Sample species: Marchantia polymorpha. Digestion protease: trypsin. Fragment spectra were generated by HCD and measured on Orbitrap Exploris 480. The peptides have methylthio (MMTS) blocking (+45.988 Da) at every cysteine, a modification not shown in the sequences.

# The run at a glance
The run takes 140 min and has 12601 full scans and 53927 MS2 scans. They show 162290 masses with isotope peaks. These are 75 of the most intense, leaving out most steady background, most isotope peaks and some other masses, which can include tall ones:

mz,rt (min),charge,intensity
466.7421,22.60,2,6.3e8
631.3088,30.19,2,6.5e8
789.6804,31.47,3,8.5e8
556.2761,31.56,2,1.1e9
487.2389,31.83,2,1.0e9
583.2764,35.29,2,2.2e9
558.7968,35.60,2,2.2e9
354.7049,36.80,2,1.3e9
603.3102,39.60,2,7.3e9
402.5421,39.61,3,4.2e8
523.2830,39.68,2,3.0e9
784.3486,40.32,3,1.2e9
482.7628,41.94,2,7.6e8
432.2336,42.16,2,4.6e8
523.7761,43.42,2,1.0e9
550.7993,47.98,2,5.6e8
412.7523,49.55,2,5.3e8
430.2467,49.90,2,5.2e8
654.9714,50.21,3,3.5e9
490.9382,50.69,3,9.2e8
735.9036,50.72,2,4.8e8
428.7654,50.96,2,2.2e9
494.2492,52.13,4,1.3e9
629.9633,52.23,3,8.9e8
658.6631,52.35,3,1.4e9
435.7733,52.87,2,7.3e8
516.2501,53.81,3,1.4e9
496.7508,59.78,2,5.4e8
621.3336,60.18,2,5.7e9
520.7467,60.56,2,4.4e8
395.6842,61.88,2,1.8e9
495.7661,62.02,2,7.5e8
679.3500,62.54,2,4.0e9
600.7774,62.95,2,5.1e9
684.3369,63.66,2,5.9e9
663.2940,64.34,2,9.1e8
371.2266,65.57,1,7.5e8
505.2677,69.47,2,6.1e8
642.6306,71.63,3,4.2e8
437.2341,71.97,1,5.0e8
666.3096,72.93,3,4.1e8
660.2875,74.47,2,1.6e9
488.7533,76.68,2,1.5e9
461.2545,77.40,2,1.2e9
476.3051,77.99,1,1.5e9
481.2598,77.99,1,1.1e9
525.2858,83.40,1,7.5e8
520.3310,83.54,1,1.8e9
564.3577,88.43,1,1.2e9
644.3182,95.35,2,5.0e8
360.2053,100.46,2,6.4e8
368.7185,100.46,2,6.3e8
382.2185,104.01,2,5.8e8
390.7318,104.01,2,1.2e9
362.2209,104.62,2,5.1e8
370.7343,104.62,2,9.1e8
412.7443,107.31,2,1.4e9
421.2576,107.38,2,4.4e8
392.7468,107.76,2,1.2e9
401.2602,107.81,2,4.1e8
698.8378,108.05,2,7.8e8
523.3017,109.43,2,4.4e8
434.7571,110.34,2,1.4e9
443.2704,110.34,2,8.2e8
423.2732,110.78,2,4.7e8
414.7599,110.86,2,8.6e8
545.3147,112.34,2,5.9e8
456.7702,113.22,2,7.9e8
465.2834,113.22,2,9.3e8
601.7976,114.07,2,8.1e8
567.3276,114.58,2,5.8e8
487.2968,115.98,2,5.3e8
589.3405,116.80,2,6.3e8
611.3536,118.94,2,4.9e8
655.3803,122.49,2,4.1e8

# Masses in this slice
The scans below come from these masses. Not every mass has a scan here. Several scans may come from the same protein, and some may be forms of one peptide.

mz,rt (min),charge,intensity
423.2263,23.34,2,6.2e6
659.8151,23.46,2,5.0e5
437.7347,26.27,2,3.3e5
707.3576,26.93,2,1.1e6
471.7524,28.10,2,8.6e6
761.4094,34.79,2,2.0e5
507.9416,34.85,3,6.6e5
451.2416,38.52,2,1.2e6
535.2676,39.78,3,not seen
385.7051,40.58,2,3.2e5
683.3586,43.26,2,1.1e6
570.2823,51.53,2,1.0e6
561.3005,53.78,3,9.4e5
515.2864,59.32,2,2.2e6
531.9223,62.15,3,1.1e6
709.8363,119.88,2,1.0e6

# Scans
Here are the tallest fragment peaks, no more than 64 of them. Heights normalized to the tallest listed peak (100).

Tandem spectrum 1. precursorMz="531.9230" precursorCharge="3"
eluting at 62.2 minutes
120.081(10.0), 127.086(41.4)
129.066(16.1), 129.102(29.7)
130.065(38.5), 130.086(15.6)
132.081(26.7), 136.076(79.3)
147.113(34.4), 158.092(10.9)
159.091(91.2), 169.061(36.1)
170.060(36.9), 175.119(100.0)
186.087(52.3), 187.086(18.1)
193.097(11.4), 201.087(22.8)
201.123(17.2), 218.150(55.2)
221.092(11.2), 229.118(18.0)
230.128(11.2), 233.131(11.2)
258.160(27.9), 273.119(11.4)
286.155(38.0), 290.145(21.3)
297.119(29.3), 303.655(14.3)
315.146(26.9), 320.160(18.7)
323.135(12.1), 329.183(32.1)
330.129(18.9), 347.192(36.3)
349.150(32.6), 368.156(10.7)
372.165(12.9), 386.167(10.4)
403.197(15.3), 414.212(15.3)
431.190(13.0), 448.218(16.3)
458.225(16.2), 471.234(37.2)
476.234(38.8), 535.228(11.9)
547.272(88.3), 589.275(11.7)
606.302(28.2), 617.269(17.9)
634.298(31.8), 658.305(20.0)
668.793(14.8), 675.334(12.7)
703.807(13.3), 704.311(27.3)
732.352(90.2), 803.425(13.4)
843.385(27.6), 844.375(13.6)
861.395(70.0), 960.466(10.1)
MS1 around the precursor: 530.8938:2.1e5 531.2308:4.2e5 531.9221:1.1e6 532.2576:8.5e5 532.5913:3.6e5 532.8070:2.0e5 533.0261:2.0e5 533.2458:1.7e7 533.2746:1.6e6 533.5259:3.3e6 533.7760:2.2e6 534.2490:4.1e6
Peak assignments:
y(1): 147.113
y(2): 218.150
y(3): 347.192
y(4): 476.234
y(5): 547.272
y(6): 675.334
y(7): 732.352
y(8): 861.395
y(9): 960.466
b(2): 286.155
b(3): 414.212
b(4): 471.234
b(5): 634.298
y(1)-H2O: 129.102
y(1)-NH3: 130.086
y(2)-NH3: 201.123
y(3)-H2O: 329.183
y(4)-H2O: 458.225
y(6)-NH3: 658.305
y(8)-H2O: 843.385
y(8)-NH3: 844.375
b(5)-NH3: 617.269
a(2): 258.160
a(5): 606.302
internal-QG-CO: 158.092
internal-QG: 186.087
internal-GY-CO: 193.097
internal-AE: 201.087
internal-GY: 221.092
internal-VE: 229.118
internal-WQ: 315.146
internal-GYV: 320.160
internal-AEE: 330.129
internal-QGY: 349.150
internal-WQG: 372.165
internal-EGQA: 386.167
internal-QGYV: 448.218
internal-WQGY: 535.228
immonium Y: 136.076
immonium W: 159.091
Best hit: VWQGYVEGQAEEAK (confidence 99%)

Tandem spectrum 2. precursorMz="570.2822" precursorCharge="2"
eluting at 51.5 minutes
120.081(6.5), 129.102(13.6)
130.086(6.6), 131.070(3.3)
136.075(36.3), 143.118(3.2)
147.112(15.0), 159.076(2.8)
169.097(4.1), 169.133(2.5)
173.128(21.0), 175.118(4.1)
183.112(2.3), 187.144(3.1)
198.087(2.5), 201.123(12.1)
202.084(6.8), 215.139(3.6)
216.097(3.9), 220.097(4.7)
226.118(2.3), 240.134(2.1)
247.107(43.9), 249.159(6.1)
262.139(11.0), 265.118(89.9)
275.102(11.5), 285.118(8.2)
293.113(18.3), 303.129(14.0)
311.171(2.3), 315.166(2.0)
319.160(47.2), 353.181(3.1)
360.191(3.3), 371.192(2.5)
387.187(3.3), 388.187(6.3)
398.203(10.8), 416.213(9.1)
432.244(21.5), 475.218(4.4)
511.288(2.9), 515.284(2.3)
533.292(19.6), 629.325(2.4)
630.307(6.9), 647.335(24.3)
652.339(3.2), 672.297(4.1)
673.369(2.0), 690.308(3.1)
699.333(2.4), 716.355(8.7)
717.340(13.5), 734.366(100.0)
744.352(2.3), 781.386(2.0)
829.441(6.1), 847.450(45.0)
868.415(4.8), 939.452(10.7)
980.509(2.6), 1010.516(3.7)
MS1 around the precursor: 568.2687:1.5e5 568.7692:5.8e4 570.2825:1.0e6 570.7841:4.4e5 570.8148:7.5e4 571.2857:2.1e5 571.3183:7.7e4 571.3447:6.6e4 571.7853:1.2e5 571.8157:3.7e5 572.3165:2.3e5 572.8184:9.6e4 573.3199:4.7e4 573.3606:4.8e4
Peak assignments:
y(1): 147.112
y(2): 262.139
y(3): 319.160
y(4): 432.244
y(5): 533.292
y(6): 647.335
y(7): 734.366
y(8): 847.450
y(9): 1010.516
b(2): 293.113
y(1)-H2O: 129.102
y(1)-NH3: 130.086
y(5)-H2O: 515.284
y(6)-H2O: 629.325
y(6)-NH3: 630.307
y(6)-H2O++: 315.166
y(7)-H2O: 716.355
y(7)-NH3: 717.340
y(8)-H2O: 829.441
b(2)-H2O: 275.102
b(3)-H2O: 388.187
b(4)-H2O: 475.218
b(6)-H2O: 690.308
a(2): 265.118
internal-LS-CO: 173.128
internal-LS-H2O: 183.112
internal-TI-CO: 187.144
internal-NT-H2O: 198.087
internal-LS: 201.123
internal-TI: 215.139
internal-NT: 216.097
internal-SNT-H2O: 285.118
internal-SNT: 303.129
internal-TIGD: 387.187
internal-LSNT: 416.213
immonium Y: 136.075
Best hit: EYLSNTIGDK (confidence 99%)

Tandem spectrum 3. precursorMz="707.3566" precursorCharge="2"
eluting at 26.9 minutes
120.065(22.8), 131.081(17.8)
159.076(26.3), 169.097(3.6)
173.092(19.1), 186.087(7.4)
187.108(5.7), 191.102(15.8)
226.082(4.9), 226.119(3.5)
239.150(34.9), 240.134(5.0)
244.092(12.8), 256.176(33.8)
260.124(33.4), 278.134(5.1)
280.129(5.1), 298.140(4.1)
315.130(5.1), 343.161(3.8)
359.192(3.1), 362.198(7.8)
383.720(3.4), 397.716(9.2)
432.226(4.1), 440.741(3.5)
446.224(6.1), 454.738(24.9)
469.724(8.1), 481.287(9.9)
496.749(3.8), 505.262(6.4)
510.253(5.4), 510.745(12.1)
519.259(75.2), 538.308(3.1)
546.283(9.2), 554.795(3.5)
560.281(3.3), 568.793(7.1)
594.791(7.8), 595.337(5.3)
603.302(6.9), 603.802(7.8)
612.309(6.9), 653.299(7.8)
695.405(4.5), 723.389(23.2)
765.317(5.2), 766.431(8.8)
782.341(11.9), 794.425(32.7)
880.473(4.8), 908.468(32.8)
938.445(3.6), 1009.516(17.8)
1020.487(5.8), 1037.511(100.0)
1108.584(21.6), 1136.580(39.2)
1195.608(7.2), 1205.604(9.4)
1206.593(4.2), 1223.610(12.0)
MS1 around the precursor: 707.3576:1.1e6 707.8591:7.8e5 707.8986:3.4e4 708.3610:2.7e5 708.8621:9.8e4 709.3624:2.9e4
Peak assignments:
y(1): 120.065
y(2): 191.102
y(3): 278.134
b(2): 256.176
b(4): 481.287
b(5): 538.308
b(7): 723.389
b(7)++: 362.198
b(8): 794.425
b(8)++: 397.716
b(9): 908.468
b(9)++: 454.738
b(10): 1037.511
b(10)++: 519.259
b(11): 1136.580
b(11)++: 568.793
b(12): 1223.610
b(12)++: 612.309
y(2)-H2O: 173.092
y(3)-H2O: 260.124
y(4)-H2O: 359.192
b(2)-NH3: 239.150
b(9)-NH3++: 446.224
b(10)-NH3: 1020.487
b(10)-H2O++: 510.253
b(10)-NH3++: 510.745
b(11)-NH3++: 560.281
b(12)-H2O: 1205.604
b(12)-NH3: 1206.593
b(12)-H2O++: 603.302
a(8): 766.431
a(9): 880.473
a(10): 1009.516
a(11): 1108.584
a(12): 1195.608
internal-SA-CO: 131.081
internal-SA: 159.076
internal-VS-H2O: 169.097
internal-QG: 186.087
internal-VS: 187.108
internal-NE-H2O: 226.082
internal-PQ: 226.119
internal-NE: 244.092
internal-ANE: 315.130
internal-NEV: 343.161
b(12)-H2O++ isotope: 603.802
Best hit: VRPQGGQANEVSAT (confidence 99%)

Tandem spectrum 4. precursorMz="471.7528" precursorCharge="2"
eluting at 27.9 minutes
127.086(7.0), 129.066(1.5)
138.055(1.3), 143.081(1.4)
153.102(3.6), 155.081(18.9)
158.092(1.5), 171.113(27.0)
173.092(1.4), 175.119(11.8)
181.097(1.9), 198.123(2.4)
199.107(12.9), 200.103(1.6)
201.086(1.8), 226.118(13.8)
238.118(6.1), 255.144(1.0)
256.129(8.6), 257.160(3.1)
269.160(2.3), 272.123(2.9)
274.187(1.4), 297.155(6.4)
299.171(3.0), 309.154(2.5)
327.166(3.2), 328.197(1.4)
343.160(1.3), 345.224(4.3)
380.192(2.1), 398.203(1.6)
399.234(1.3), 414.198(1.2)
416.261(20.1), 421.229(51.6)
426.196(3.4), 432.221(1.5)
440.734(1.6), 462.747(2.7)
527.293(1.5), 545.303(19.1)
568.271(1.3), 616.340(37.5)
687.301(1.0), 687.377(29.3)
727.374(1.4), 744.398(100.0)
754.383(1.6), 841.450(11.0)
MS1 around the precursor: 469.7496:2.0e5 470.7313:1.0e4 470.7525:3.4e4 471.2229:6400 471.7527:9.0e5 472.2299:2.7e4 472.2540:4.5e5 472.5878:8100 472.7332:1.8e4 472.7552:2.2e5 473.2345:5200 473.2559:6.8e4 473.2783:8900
Peak assignments:
y(1): 175.119
y(2): 274.187
y(3): 345.224
y(4): 416.261
y(5): 545.303
y(6): 616.340
y(7): 687.377
y(8): 744.398
y(9): 841.450
y(9)++: 421.229
b(2): 199.107
b(3): 256.129
b(4): 327.166
b(5): 398.203
y(1)-NH3: 158.092
y(2)-NH3: 257.160
y(3)-NH3: 328.197
y(4)-NH3: 399.234
y(5)-H2O: 527.293
y(8)-NH3: 727.374
b(2)-H2O: 181.097
b(3)-H2O: 238.118
b(4)-H2O: 309.154
b(5)-H2O: 380.192
a(2): 171.113
a(4): 299.171
prec-H2O++: 462.747
internal-PG-CO: 127.086
internal-GA: 129.066
internal-AA: 143.081
internal-PG: 155.081
internal-AE-CO: 173.092
internal-GAA: 200.103
internal-AE: 201.086
internal-PGA: 226.118
internal-AAE: 272.123
internal-PGAA: 297.155
internal-AAEA: 343.160
internal-PGAAE: 426.196
Best hit: TPGAAEAAVR (confidence 99%)

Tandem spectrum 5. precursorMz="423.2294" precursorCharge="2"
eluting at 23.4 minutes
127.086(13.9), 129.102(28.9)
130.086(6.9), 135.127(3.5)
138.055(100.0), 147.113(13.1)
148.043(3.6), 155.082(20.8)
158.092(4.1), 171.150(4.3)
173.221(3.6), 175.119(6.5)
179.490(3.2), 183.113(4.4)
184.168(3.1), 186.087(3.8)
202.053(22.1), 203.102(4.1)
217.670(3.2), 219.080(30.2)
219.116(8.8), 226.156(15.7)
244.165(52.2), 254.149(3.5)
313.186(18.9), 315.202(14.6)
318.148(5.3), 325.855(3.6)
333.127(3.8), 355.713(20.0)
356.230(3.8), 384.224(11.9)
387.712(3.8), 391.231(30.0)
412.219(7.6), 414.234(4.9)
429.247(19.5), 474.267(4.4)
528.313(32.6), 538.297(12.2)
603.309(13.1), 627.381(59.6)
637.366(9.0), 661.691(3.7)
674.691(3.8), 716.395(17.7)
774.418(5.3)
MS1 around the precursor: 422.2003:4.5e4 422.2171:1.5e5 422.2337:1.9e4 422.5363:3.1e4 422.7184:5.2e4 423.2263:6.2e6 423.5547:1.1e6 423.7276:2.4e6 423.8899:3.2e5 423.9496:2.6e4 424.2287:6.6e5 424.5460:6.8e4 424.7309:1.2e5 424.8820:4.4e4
Peak assignments:
y(1): 147.113
y(2): 244.165
y(3): 315.202
y(4): 429.247
y(5): 528.313
y(6): 627.381
y(7): 774.418
y(7)++: 387.712
b(2): 219.080
b(3): 318.148
y(1)-H2O: 129.102
y(1)-NH3: 130.086
y(2)-H2O: 226.156
y(4)-NH3: 412.219
y(7)-CH4SO++: 355.713
b(2)-CH4SO: 155.082
b(3)-CH4SO: 254.149
b(6)-CH4SO: 538.297
prec-CH4SO++: 391.231
internal-VVN: 313.186
internal-VVNA: 384.224
Best hit: AM[Oxidation]VVNAPK (confidence 99%)

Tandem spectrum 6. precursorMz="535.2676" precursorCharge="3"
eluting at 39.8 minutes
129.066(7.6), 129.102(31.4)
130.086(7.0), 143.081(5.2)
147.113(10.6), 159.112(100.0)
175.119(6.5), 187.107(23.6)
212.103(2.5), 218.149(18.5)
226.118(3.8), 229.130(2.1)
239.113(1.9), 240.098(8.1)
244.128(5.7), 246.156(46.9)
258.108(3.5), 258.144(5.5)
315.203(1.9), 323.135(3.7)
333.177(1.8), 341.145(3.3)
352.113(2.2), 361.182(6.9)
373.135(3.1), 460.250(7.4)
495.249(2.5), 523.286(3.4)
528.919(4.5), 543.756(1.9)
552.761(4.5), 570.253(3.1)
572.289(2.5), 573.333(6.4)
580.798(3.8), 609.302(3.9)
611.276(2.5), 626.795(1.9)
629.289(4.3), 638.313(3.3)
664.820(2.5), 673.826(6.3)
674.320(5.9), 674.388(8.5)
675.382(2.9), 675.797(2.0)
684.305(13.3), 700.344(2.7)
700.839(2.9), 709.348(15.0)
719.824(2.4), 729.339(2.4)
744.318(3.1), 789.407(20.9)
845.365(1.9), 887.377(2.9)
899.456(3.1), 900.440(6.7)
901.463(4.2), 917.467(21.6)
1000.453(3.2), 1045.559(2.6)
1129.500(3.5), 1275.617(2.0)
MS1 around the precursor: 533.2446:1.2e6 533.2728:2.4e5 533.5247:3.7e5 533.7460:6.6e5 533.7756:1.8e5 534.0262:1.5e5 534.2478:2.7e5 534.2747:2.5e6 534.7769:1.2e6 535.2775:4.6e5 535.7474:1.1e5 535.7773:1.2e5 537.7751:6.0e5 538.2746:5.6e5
Peak assignments:
y(1): 175.119
y(2): 246.156
y(3): 361.182
y(4): 460.250
y(5): 573.333
y(6): 674.388
y(7): 789.407
y(8): 917.467
y(9): 1045.559
y(9)++: 523.286
y(10)++: 580.798
y(11): 1275.617
y(11)++: 638.313
y(12)++: 673.826
y(13)++: 709.348
b(2): 187.107
b(3): 258.144
y(2)-NH3: 229.130
y(8)-H2O: 899.456
y(8)-NH3: 900.440
y(10)-NH3++: 572.289
y(12)-H2O++: 664.820
y(13)-H2O++: 700.344
y(13)-NH3++: 700.839
a(2): 159.112
internal-AA: 143.081
internal-DK: 244.128
internal-AAD: 258.108
internal-AADD: 373.135
Best hit: SVAADDKQDTLVDAR (confidence 99%)

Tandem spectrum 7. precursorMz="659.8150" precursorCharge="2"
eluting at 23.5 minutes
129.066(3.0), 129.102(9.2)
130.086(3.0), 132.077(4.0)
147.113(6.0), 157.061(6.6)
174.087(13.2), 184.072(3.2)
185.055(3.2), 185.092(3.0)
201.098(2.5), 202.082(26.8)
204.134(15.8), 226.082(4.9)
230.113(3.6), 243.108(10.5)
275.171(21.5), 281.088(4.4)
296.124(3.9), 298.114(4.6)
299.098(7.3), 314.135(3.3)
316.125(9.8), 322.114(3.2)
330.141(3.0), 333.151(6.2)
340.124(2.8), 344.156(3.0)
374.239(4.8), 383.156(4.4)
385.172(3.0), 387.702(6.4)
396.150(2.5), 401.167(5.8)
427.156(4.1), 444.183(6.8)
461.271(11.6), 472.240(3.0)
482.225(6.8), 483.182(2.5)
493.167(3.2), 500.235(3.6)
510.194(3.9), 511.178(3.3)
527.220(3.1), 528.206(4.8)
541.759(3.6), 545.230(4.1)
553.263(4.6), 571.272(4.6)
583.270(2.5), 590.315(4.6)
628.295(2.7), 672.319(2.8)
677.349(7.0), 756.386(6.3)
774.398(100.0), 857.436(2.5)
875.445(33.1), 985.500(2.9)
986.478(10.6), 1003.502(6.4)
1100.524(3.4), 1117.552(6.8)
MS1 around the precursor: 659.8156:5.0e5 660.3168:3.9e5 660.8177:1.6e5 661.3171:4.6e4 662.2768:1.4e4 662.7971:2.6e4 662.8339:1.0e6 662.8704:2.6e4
Peak assignments:
y(1): 147.113
y(2): 204.134
y(3): 275.171
y(4): 374.239
y(5): 461.271
y(6): 590.315
y(7): 677.349
y(8): 774.398
y(8)++: 387.702
y(9): 875.445
y(10): 1003.502
y(11): 1117.552
b(2): 202.082
b(3): 316.125
b(4): 444.183
b(5): 545.230
y(1)-H2O: 129.102
y(1)-NH3: 130.086
y(8)-H2O: 756.386
y(9)-H2O: 857.436
y(10)-H2O: 985.500
y(10)-NH3: 986.478
y(11)-NH3: 1100.524
b(2)-H2O: 184.072
b(2)-NH3: 185.055
b(3)-H2O: 298.114
b(3)-NH3: 299.098
b(4)-NH3: 427.156
b(5)-H2O: 527.220
b(5)-NH3: 528.206
a(2): 174.087
internal-AG: 129.066
internal-PS: 185.092
internal-QT: 230.113
internal-NQ: 243.108
internal-PSE-H2O: 296.124
internal-PSE: 314.135
internal-SNQ: 330.141
internal-NQT: 344.156
internal-PSES: 401.167
internal-PSESV: 500.235
internal-PSESVA: 571.272
Best hit: NSNQTPSESVAGK (confidence 99%)

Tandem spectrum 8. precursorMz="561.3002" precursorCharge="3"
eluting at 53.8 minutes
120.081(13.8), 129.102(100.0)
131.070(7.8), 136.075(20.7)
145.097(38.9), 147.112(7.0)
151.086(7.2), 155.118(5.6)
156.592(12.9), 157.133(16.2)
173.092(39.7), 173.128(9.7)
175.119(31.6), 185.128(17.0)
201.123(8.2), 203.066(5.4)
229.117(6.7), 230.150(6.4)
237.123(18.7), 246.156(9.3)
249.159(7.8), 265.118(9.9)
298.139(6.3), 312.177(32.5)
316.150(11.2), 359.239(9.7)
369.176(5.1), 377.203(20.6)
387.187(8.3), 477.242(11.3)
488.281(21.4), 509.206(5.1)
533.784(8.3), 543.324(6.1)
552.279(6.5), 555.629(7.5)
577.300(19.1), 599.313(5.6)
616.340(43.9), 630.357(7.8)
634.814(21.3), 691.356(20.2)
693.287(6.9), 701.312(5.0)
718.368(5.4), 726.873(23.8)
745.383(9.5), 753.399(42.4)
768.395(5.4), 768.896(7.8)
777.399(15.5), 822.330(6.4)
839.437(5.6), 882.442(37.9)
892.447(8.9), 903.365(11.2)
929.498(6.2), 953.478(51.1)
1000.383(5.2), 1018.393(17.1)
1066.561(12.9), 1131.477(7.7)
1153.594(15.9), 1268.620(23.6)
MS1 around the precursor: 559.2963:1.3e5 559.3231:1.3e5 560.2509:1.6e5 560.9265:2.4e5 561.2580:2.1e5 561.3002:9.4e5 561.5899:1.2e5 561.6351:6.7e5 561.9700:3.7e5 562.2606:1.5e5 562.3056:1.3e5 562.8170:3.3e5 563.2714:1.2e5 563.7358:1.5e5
Peak assignments:
y(1): 175.119
y(2): 246.156
y(3): 359.239
y(4): 488.281
y(6): 753.399
y(6)++: 377.203
y(7): 882.442
y(8): 953.478
y(8)++: 477.242
y(10): 1153.594
y(10)++: 577.300
y(11): 1268.620
y(11)++: 634.814
y(12)++: 691.356
y(13)++: 726.873
y(14)++: 777.399
b(2): 230.150
b(9): 929.498
b(10)++: 533.784
y(13)-NH3++: 718.368
y(14)-H2O++: 768.395
b(14)-H2O++: 745.383
prec-NH3+++: 555.629
internal-TA-CO: 145.097
internal-AL-CO: 157.133
internal-TA: 173.092
internal-SL-CO: 173.128
internal-AL: 185.128
internal-SL: 201.123
internal-DS: 203.066
internal-LD: 229.117
internal-LDS-H2O: 298.139
internal-LDS: 316.150
internal-ALDS: 387.187
y(14)-H2O++ isotope: 768.896
Best hit: KTALDSLAEHQEIAR (confidence 99%)

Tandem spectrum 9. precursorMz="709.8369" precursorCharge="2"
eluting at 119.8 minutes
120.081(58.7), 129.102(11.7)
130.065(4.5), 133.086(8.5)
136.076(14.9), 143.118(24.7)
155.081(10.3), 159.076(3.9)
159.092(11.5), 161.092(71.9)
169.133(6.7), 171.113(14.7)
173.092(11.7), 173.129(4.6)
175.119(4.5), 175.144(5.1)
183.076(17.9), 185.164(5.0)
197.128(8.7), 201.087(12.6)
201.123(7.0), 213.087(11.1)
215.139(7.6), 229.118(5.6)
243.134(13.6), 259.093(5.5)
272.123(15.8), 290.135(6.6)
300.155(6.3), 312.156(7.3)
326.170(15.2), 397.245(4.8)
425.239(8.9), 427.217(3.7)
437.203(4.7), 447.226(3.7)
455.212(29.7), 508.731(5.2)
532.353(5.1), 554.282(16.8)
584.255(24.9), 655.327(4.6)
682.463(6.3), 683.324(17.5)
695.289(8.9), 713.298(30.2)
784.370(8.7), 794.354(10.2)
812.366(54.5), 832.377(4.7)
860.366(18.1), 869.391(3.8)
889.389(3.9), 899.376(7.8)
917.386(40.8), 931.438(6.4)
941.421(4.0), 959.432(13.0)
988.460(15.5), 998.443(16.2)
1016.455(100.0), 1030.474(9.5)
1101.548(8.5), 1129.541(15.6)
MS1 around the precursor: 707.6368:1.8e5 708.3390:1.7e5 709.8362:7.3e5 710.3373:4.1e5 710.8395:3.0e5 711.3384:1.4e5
Peak assignments:
y(2): 161.092
y(3): 290.135
b(2): 197.128
b(3): 312.156
b(4): 425.239
b(5): 554.282
b(6): 683.324
b(7): 812.366
b(8): 959.432
b(9): 1016.455
b(10): 1129.541
y(3)-H2O: 272.123
b(7)-H2O: 794.354
b(8)-H2O: 941.421
b(9)-H2O: 998.443
a(2): 169.133
a(4): 397.245
a(6): 655.327
a(7): 784.370
a(8): 931.438
a(9): 988.460
a(10): 1101.548
internal-GI-CO: 143.118
internal-GI: 171.113
internal-EA-CO: 173.092
internal-EA-H2O: 183.076
internal-EA: 201.087
internal-DL-CO: 201.123
internal-PD: 213.087
internal-LE-CO: 215.139
internal-DL: 229.118
internal-LE: 243.134
internal-EE: 259.093
internal-GIE: 300.155
internal-PDL: 326.170
internal-EFGI: 447.226
internal-PDLE: 455.212
internal-PDLEE: 584.255
internal-PDLEEE: 713.298
immonium F: 120.081
Best hit: VPDLEEEFGIEAA (confidence 98%)

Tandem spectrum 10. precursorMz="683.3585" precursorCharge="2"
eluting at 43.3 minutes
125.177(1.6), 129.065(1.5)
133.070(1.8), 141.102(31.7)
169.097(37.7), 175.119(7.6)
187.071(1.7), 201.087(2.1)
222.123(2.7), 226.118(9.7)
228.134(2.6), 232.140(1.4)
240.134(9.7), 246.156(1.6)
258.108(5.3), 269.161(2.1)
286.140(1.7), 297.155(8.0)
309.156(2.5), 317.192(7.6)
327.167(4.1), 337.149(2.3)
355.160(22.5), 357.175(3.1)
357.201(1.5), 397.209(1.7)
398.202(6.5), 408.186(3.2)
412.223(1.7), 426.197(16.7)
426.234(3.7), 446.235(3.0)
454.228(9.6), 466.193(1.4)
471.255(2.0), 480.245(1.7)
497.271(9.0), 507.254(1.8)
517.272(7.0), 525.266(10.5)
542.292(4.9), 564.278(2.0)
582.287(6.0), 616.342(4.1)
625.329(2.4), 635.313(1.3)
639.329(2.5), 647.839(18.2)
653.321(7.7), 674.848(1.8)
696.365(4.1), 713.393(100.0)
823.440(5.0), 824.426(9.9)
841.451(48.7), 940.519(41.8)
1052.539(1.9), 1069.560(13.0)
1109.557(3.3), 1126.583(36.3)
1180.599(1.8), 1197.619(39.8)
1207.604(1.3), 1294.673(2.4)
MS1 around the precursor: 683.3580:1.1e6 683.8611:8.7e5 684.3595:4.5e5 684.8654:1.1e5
Peak assignments:
y(1): 175.119
y(2): 246.156
y(3): 317.192
y(4): 446.235
y(5): 517.272
y(6): 616.342
y(7): 713.393
y(7)++: 357.201
y(8): 841.451
y(9): 940.519
y(10): 1069.560
y(11): 1126.583
y(12): 1197.619
y(13): 1294.673
y(13)++: 647.839
b(2): 169.097
b(3): 240.134
b(4): 297.155
b(5): 426.197
b(6): 525.266
b(7): 653.321
y(7)-NH3: 696.365
y(8)-H2O: 823.440
y(8)-NH3: 824.426
y(8)-H2O++: 412.223
y(10)-NH3: 1052.539
y(11)-NH3: 1109.557
y(12)-NH3: 1180.599
y(13)-NH3++: 639.329
b(3)-H2O: 222.123
b(5)-H2O: 408.186
b(6)-H2O: 507.254
b(7)-H2O: 635.313
a(2): 141.102
a(4): 269.161
a(5): 398.202
a(6): 497.271
a(7): 625.329
prec-NH3++: 674.848
internal-AG: 129.065
internal-GE: 187.071
internal-AE: 201.087
internal-QP: 226.118
internal-VQ: 228.134
internal-AGE: 258.108
internal-GEV: 286.140
internal-PAGE: 355.160
internal-EVQ: 357.175
internal-PVAE: 397.209
internal-EVQP: 454.228
internal-PAGEVQ: 582.287
Best hit: APAGEVQPVAEAAR (confidence 99%)

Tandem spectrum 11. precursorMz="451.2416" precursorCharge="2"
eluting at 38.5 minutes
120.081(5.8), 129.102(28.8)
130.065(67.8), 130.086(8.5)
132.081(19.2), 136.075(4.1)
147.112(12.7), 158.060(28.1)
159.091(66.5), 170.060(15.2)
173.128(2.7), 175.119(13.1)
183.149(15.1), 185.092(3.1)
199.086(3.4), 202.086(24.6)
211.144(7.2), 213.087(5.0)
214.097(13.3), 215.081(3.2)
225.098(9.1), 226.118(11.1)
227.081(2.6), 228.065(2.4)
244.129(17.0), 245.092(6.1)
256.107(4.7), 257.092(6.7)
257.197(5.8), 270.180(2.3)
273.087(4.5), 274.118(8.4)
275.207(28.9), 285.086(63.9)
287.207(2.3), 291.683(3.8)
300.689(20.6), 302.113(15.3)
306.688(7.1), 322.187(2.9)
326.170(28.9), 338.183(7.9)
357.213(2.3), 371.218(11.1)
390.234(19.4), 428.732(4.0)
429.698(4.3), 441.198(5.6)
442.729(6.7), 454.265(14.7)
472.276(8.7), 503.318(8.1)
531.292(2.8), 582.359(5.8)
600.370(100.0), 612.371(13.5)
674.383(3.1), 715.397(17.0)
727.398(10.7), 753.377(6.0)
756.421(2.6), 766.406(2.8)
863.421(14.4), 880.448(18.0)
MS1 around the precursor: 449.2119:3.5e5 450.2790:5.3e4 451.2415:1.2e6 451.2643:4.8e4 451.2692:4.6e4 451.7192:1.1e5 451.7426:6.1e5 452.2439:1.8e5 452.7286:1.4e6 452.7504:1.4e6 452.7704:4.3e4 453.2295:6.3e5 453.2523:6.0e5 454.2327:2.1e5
Peak assignments:
y(1): 147.112
y(2): 275.207
y(3): 390.234
y(4): 503.318
y(5): 600.370
y(5)++: 300.689
y(6): 715.397
b(2): 302.113
y(1)-H2O: 129.102
y(1)-NH3: 130.086
y(2)-H2O: 257.197
y(5)-H2O: 582.359
y(5)-H2O++: 291.683
a(2): 274.118
prec-NH3++: 442.729
internal-DPI: 326.170
internal-IDK: 357.213
internal-DPID: 441.198
internal-PIDK: 454.265
immonium W: 159.091
Best hit: WDPIDKK (confidence 99%)

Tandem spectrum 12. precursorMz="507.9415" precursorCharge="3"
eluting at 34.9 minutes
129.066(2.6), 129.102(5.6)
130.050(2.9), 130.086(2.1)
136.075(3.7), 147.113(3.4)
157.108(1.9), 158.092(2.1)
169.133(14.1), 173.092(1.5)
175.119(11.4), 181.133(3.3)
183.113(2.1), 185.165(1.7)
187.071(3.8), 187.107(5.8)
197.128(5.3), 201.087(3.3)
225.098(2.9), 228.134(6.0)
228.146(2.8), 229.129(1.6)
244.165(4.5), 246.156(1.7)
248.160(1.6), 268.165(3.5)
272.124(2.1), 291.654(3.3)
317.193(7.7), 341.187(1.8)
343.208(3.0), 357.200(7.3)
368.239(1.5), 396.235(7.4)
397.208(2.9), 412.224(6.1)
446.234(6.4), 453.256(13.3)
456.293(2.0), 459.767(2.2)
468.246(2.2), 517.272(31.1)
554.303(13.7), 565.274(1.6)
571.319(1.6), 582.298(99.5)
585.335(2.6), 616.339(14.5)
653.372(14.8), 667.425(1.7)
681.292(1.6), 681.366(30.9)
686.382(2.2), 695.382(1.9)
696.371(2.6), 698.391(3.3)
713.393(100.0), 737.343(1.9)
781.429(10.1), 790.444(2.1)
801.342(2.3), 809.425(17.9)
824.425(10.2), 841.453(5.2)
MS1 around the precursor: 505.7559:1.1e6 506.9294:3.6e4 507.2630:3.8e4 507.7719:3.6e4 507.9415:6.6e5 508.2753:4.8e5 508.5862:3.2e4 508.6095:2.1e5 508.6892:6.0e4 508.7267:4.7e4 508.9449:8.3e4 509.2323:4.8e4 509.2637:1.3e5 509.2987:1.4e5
Compared with scan 10, this peptide measures about 156.10 Da heavier. Shared peaks include that scan's y(2), y(3), y(4), y(5), y(6), y(7), y(7)++ and y(8). Moved by the same mass: scan 10's b(3) to 396.235 (b(4) here), b(4) to 453.256 (b(5) here), b(5) to 582.298 (b(6) here), b(6) to 681.366 (b(7) here), b(7) to 809.425 (b(8) here).
Peak assignments:
y(1): 175.119
y(2): 246.156
y(3): 317.193
y(4): 446.234
y(5): 517.272
y(6): 616.339
y(7): 713.393
y(7)++: 357.200
y(8): 841.453
b(2): 228.146
b(4): 396.235
b(5): 453.256
b(6): 582.298
b(6)++: 291.654
b(7): 681.366
b(7)++: 341.187
b(8): 809.425
y(1)-H2O: 157.108
y(1)-NH3: 158.092
y(2)-NH3: 229.129
y(7)-H2O: 695.382
y(7)-NH3: 696.371
y(8)-NH3: 824.425
y(8)-H2O++: 412.224
b(6)-NH3: 565.274
a(4): 368.239
a(6): 554.303
a(7): 653.372
a(8): 781.429
internal-AG: 129.066
internal-PV-CO: 169.133
internal-AE-CO: 173.092
internal-GE: 187.071
internal-PV: 197.128
internal-AE: 201.087
internal-VQ: 228.134
internal-PVA: 268.165
internal-AEA: 272.124
internal-PVAE: 397.208
internal-PVAEA: 468.246
Best hit: RAPAGEVQPVAEAAR (confidence 99%)

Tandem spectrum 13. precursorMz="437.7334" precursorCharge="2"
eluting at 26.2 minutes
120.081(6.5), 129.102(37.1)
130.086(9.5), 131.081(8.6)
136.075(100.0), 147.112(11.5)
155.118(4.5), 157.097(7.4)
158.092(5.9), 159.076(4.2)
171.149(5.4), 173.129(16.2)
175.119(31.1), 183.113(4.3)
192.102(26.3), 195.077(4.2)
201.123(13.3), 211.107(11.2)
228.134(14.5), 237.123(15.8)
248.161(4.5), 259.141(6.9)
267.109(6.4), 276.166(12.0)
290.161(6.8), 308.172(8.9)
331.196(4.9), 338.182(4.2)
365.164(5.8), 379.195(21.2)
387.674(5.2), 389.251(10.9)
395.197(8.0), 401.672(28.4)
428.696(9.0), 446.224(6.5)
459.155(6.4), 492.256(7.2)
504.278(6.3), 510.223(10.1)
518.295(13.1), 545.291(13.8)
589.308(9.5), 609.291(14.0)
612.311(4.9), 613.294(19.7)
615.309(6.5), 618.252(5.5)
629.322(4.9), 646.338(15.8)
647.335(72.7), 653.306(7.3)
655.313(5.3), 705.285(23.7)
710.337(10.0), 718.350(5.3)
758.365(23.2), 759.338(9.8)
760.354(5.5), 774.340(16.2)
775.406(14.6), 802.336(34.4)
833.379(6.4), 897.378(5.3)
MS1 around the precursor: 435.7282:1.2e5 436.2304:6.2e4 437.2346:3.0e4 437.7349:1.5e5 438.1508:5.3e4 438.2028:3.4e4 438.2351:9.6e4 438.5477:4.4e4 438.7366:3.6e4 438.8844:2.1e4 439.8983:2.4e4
Peak assignments:
y(1): 175.119
y(2): 276.166
y(3): 389.251
y(4): 518.295
y(5): 647.335
b(2): 228.134
y(1)-NH3: 158.092
y(2)-NH3: 259.141
y(5)-H2O: 629.322
y(6)-NH3: 758.365
y(6)-H2O++: 379.195
b(2)-NH3: 211.107
Best hit: VQEEITR (confidence 98%)

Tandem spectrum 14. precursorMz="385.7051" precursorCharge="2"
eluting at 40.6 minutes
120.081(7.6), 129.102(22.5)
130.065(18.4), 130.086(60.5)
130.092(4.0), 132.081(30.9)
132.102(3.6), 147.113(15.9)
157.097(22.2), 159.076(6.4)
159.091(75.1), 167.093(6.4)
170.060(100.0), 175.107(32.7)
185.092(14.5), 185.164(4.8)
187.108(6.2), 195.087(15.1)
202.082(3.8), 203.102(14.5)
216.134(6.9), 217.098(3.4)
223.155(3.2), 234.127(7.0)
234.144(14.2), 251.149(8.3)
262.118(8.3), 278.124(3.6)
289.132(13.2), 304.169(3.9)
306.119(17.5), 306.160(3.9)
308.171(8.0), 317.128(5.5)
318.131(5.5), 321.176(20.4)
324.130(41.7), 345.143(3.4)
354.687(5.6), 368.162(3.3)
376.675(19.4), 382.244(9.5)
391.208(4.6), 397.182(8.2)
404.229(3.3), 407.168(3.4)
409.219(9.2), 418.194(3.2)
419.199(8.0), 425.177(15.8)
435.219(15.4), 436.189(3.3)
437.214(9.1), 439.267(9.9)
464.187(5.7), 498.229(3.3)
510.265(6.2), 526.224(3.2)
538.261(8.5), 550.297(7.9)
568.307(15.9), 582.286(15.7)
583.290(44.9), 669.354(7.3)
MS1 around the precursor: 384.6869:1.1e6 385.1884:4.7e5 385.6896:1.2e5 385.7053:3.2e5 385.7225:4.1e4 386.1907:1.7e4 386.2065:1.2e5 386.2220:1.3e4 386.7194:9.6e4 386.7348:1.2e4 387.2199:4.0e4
Peak assignments:
y(1): 132.102
y(3): 382.244
y(4): 439.267
y(5): 568.307
y(6): 669.354
b(2): 203.102
b(5): 526.224
y(5)-H2O: 550.297
b(2)-H2O: 185.092
a(2): 175.107
a(5): 498.229
Best hit: TTEGHLL (confidence 90%)

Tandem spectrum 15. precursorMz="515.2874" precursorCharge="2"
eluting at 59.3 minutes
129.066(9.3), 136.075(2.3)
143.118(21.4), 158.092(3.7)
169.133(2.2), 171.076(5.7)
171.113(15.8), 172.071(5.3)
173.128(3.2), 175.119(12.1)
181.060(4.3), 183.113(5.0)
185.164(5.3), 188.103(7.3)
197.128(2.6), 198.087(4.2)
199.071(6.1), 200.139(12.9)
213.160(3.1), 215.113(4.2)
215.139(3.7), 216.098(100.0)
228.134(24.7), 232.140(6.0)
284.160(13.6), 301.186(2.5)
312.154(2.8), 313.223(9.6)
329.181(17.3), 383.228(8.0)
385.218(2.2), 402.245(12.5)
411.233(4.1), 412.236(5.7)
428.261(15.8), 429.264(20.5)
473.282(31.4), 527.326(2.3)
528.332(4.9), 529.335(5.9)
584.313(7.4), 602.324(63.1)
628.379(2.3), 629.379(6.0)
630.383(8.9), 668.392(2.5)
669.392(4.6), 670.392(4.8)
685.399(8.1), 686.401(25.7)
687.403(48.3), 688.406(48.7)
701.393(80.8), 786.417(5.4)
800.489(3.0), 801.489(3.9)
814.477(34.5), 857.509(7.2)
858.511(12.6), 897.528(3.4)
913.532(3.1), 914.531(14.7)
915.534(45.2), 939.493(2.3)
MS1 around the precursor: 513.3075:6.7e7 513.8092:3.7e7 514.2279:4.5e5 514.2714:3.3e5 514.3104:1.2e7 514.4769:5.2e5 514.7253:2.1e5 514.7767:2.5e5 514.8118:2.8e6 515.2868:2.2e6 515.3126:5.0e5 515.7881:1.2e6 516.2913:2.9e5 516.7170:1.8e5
Peak assignments:
y(1): 175.119
y(2): 232.140
y(4): 402.245
y(5): 473.282
y(6): 602.324
y(7): 701.393
y(8): 814.477
b(2): 216.098
b(3): 329.181
y(1)-NH3: 158.092
y(2)-NH3: 215.113
y(4)-NH3: 385.218
y(6)-H2O: 584.313
b(2)-H2O: 198.087
b(2)-NH3: 199.071
b(3)-NH3: 312.154
a(2): 188.103
a(3): 301.186
internal-AG: 129.066
internal-GL-CO: 143.118
internal-GL: 171.113
internal-IV-CO: 185.164
internal-NI-CO: 200.139
internal-IV: 213.160
internal-NI: 228.134
Best hit: TNIVEAGLGR (confidence 99%)

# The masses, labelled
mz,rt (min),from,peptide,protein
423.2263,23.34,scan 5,AM[Oxidation]VVNAPK,Ribonuclease (A0A176W327)
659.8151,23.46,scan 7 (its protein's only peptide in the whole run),NSNQTPSESVAGK,RRM domain-containing protein (A0A176WBG2) (rests on one peptide)
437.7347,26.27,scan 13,VQEEITR,PPPDE domain-containing protein (A0A176WQP1)
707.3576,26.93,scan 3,VRPQGGQANEVSAT,Ribonuclease (A0A176W327)
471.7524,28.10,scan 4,TPGAAEAAVR,Ribonuclease (A0A176W327)
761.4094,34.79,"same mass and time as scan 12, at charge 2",RAPAGEVQPVAEAAR,Ribonuclease (A0A176W327)
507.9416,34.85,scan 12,RAPAGEVQPVAEAAR,Ribonuclease (A0A176W327)
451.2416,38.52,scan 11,WDPIDKK,Ribonuclease (A0A176W327)
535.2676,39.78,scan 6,SVAADDKQDTLVDAR,PPPDE domain-containing protein (A0A176WQP1)
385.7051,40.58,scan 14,TTEGHLL,Ribonuclease (A0A176W327)
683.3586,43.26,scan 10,APAGEVQPVAEAAR,Ribonuclease (A0A176W327)
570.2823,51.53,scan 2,EYLSNTIGDK,Ribonuclease (A0A176W327)
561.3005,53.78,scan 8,KTALDSLAEHQEIAR,Ribonuclease (A0A176W327)
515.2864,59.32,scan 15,TNIVEAGLGR,Ribonuclease (A0A176W327)
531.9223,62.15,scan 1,VWQGYVEGQAEEAK,Ribonuclease (A0A176W327)
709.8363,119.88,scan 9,VPDLEEEFGIEAA,Ribonuclease (A0A176W327)

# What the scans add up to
- Scans 1, 2, 3, 4, 5, 8, 9, 10, 11, 12, 14 and 15: 12 peptides of Ribonuclease (AXG93_1027s1120, A0A176W327). These scans cover residues 109-122, 145-154, 220-234, 697-703, 717-730, 806-813, 865-887, 927-936 and 943-963 of its 994 residues.
- Scans 6 and 13: 2 peptides of PPPDE domain-containing protein (AXG93_167s1330, A0A176WQP1). These scans cover residues 237-251 and 254-260 of its 297 residues.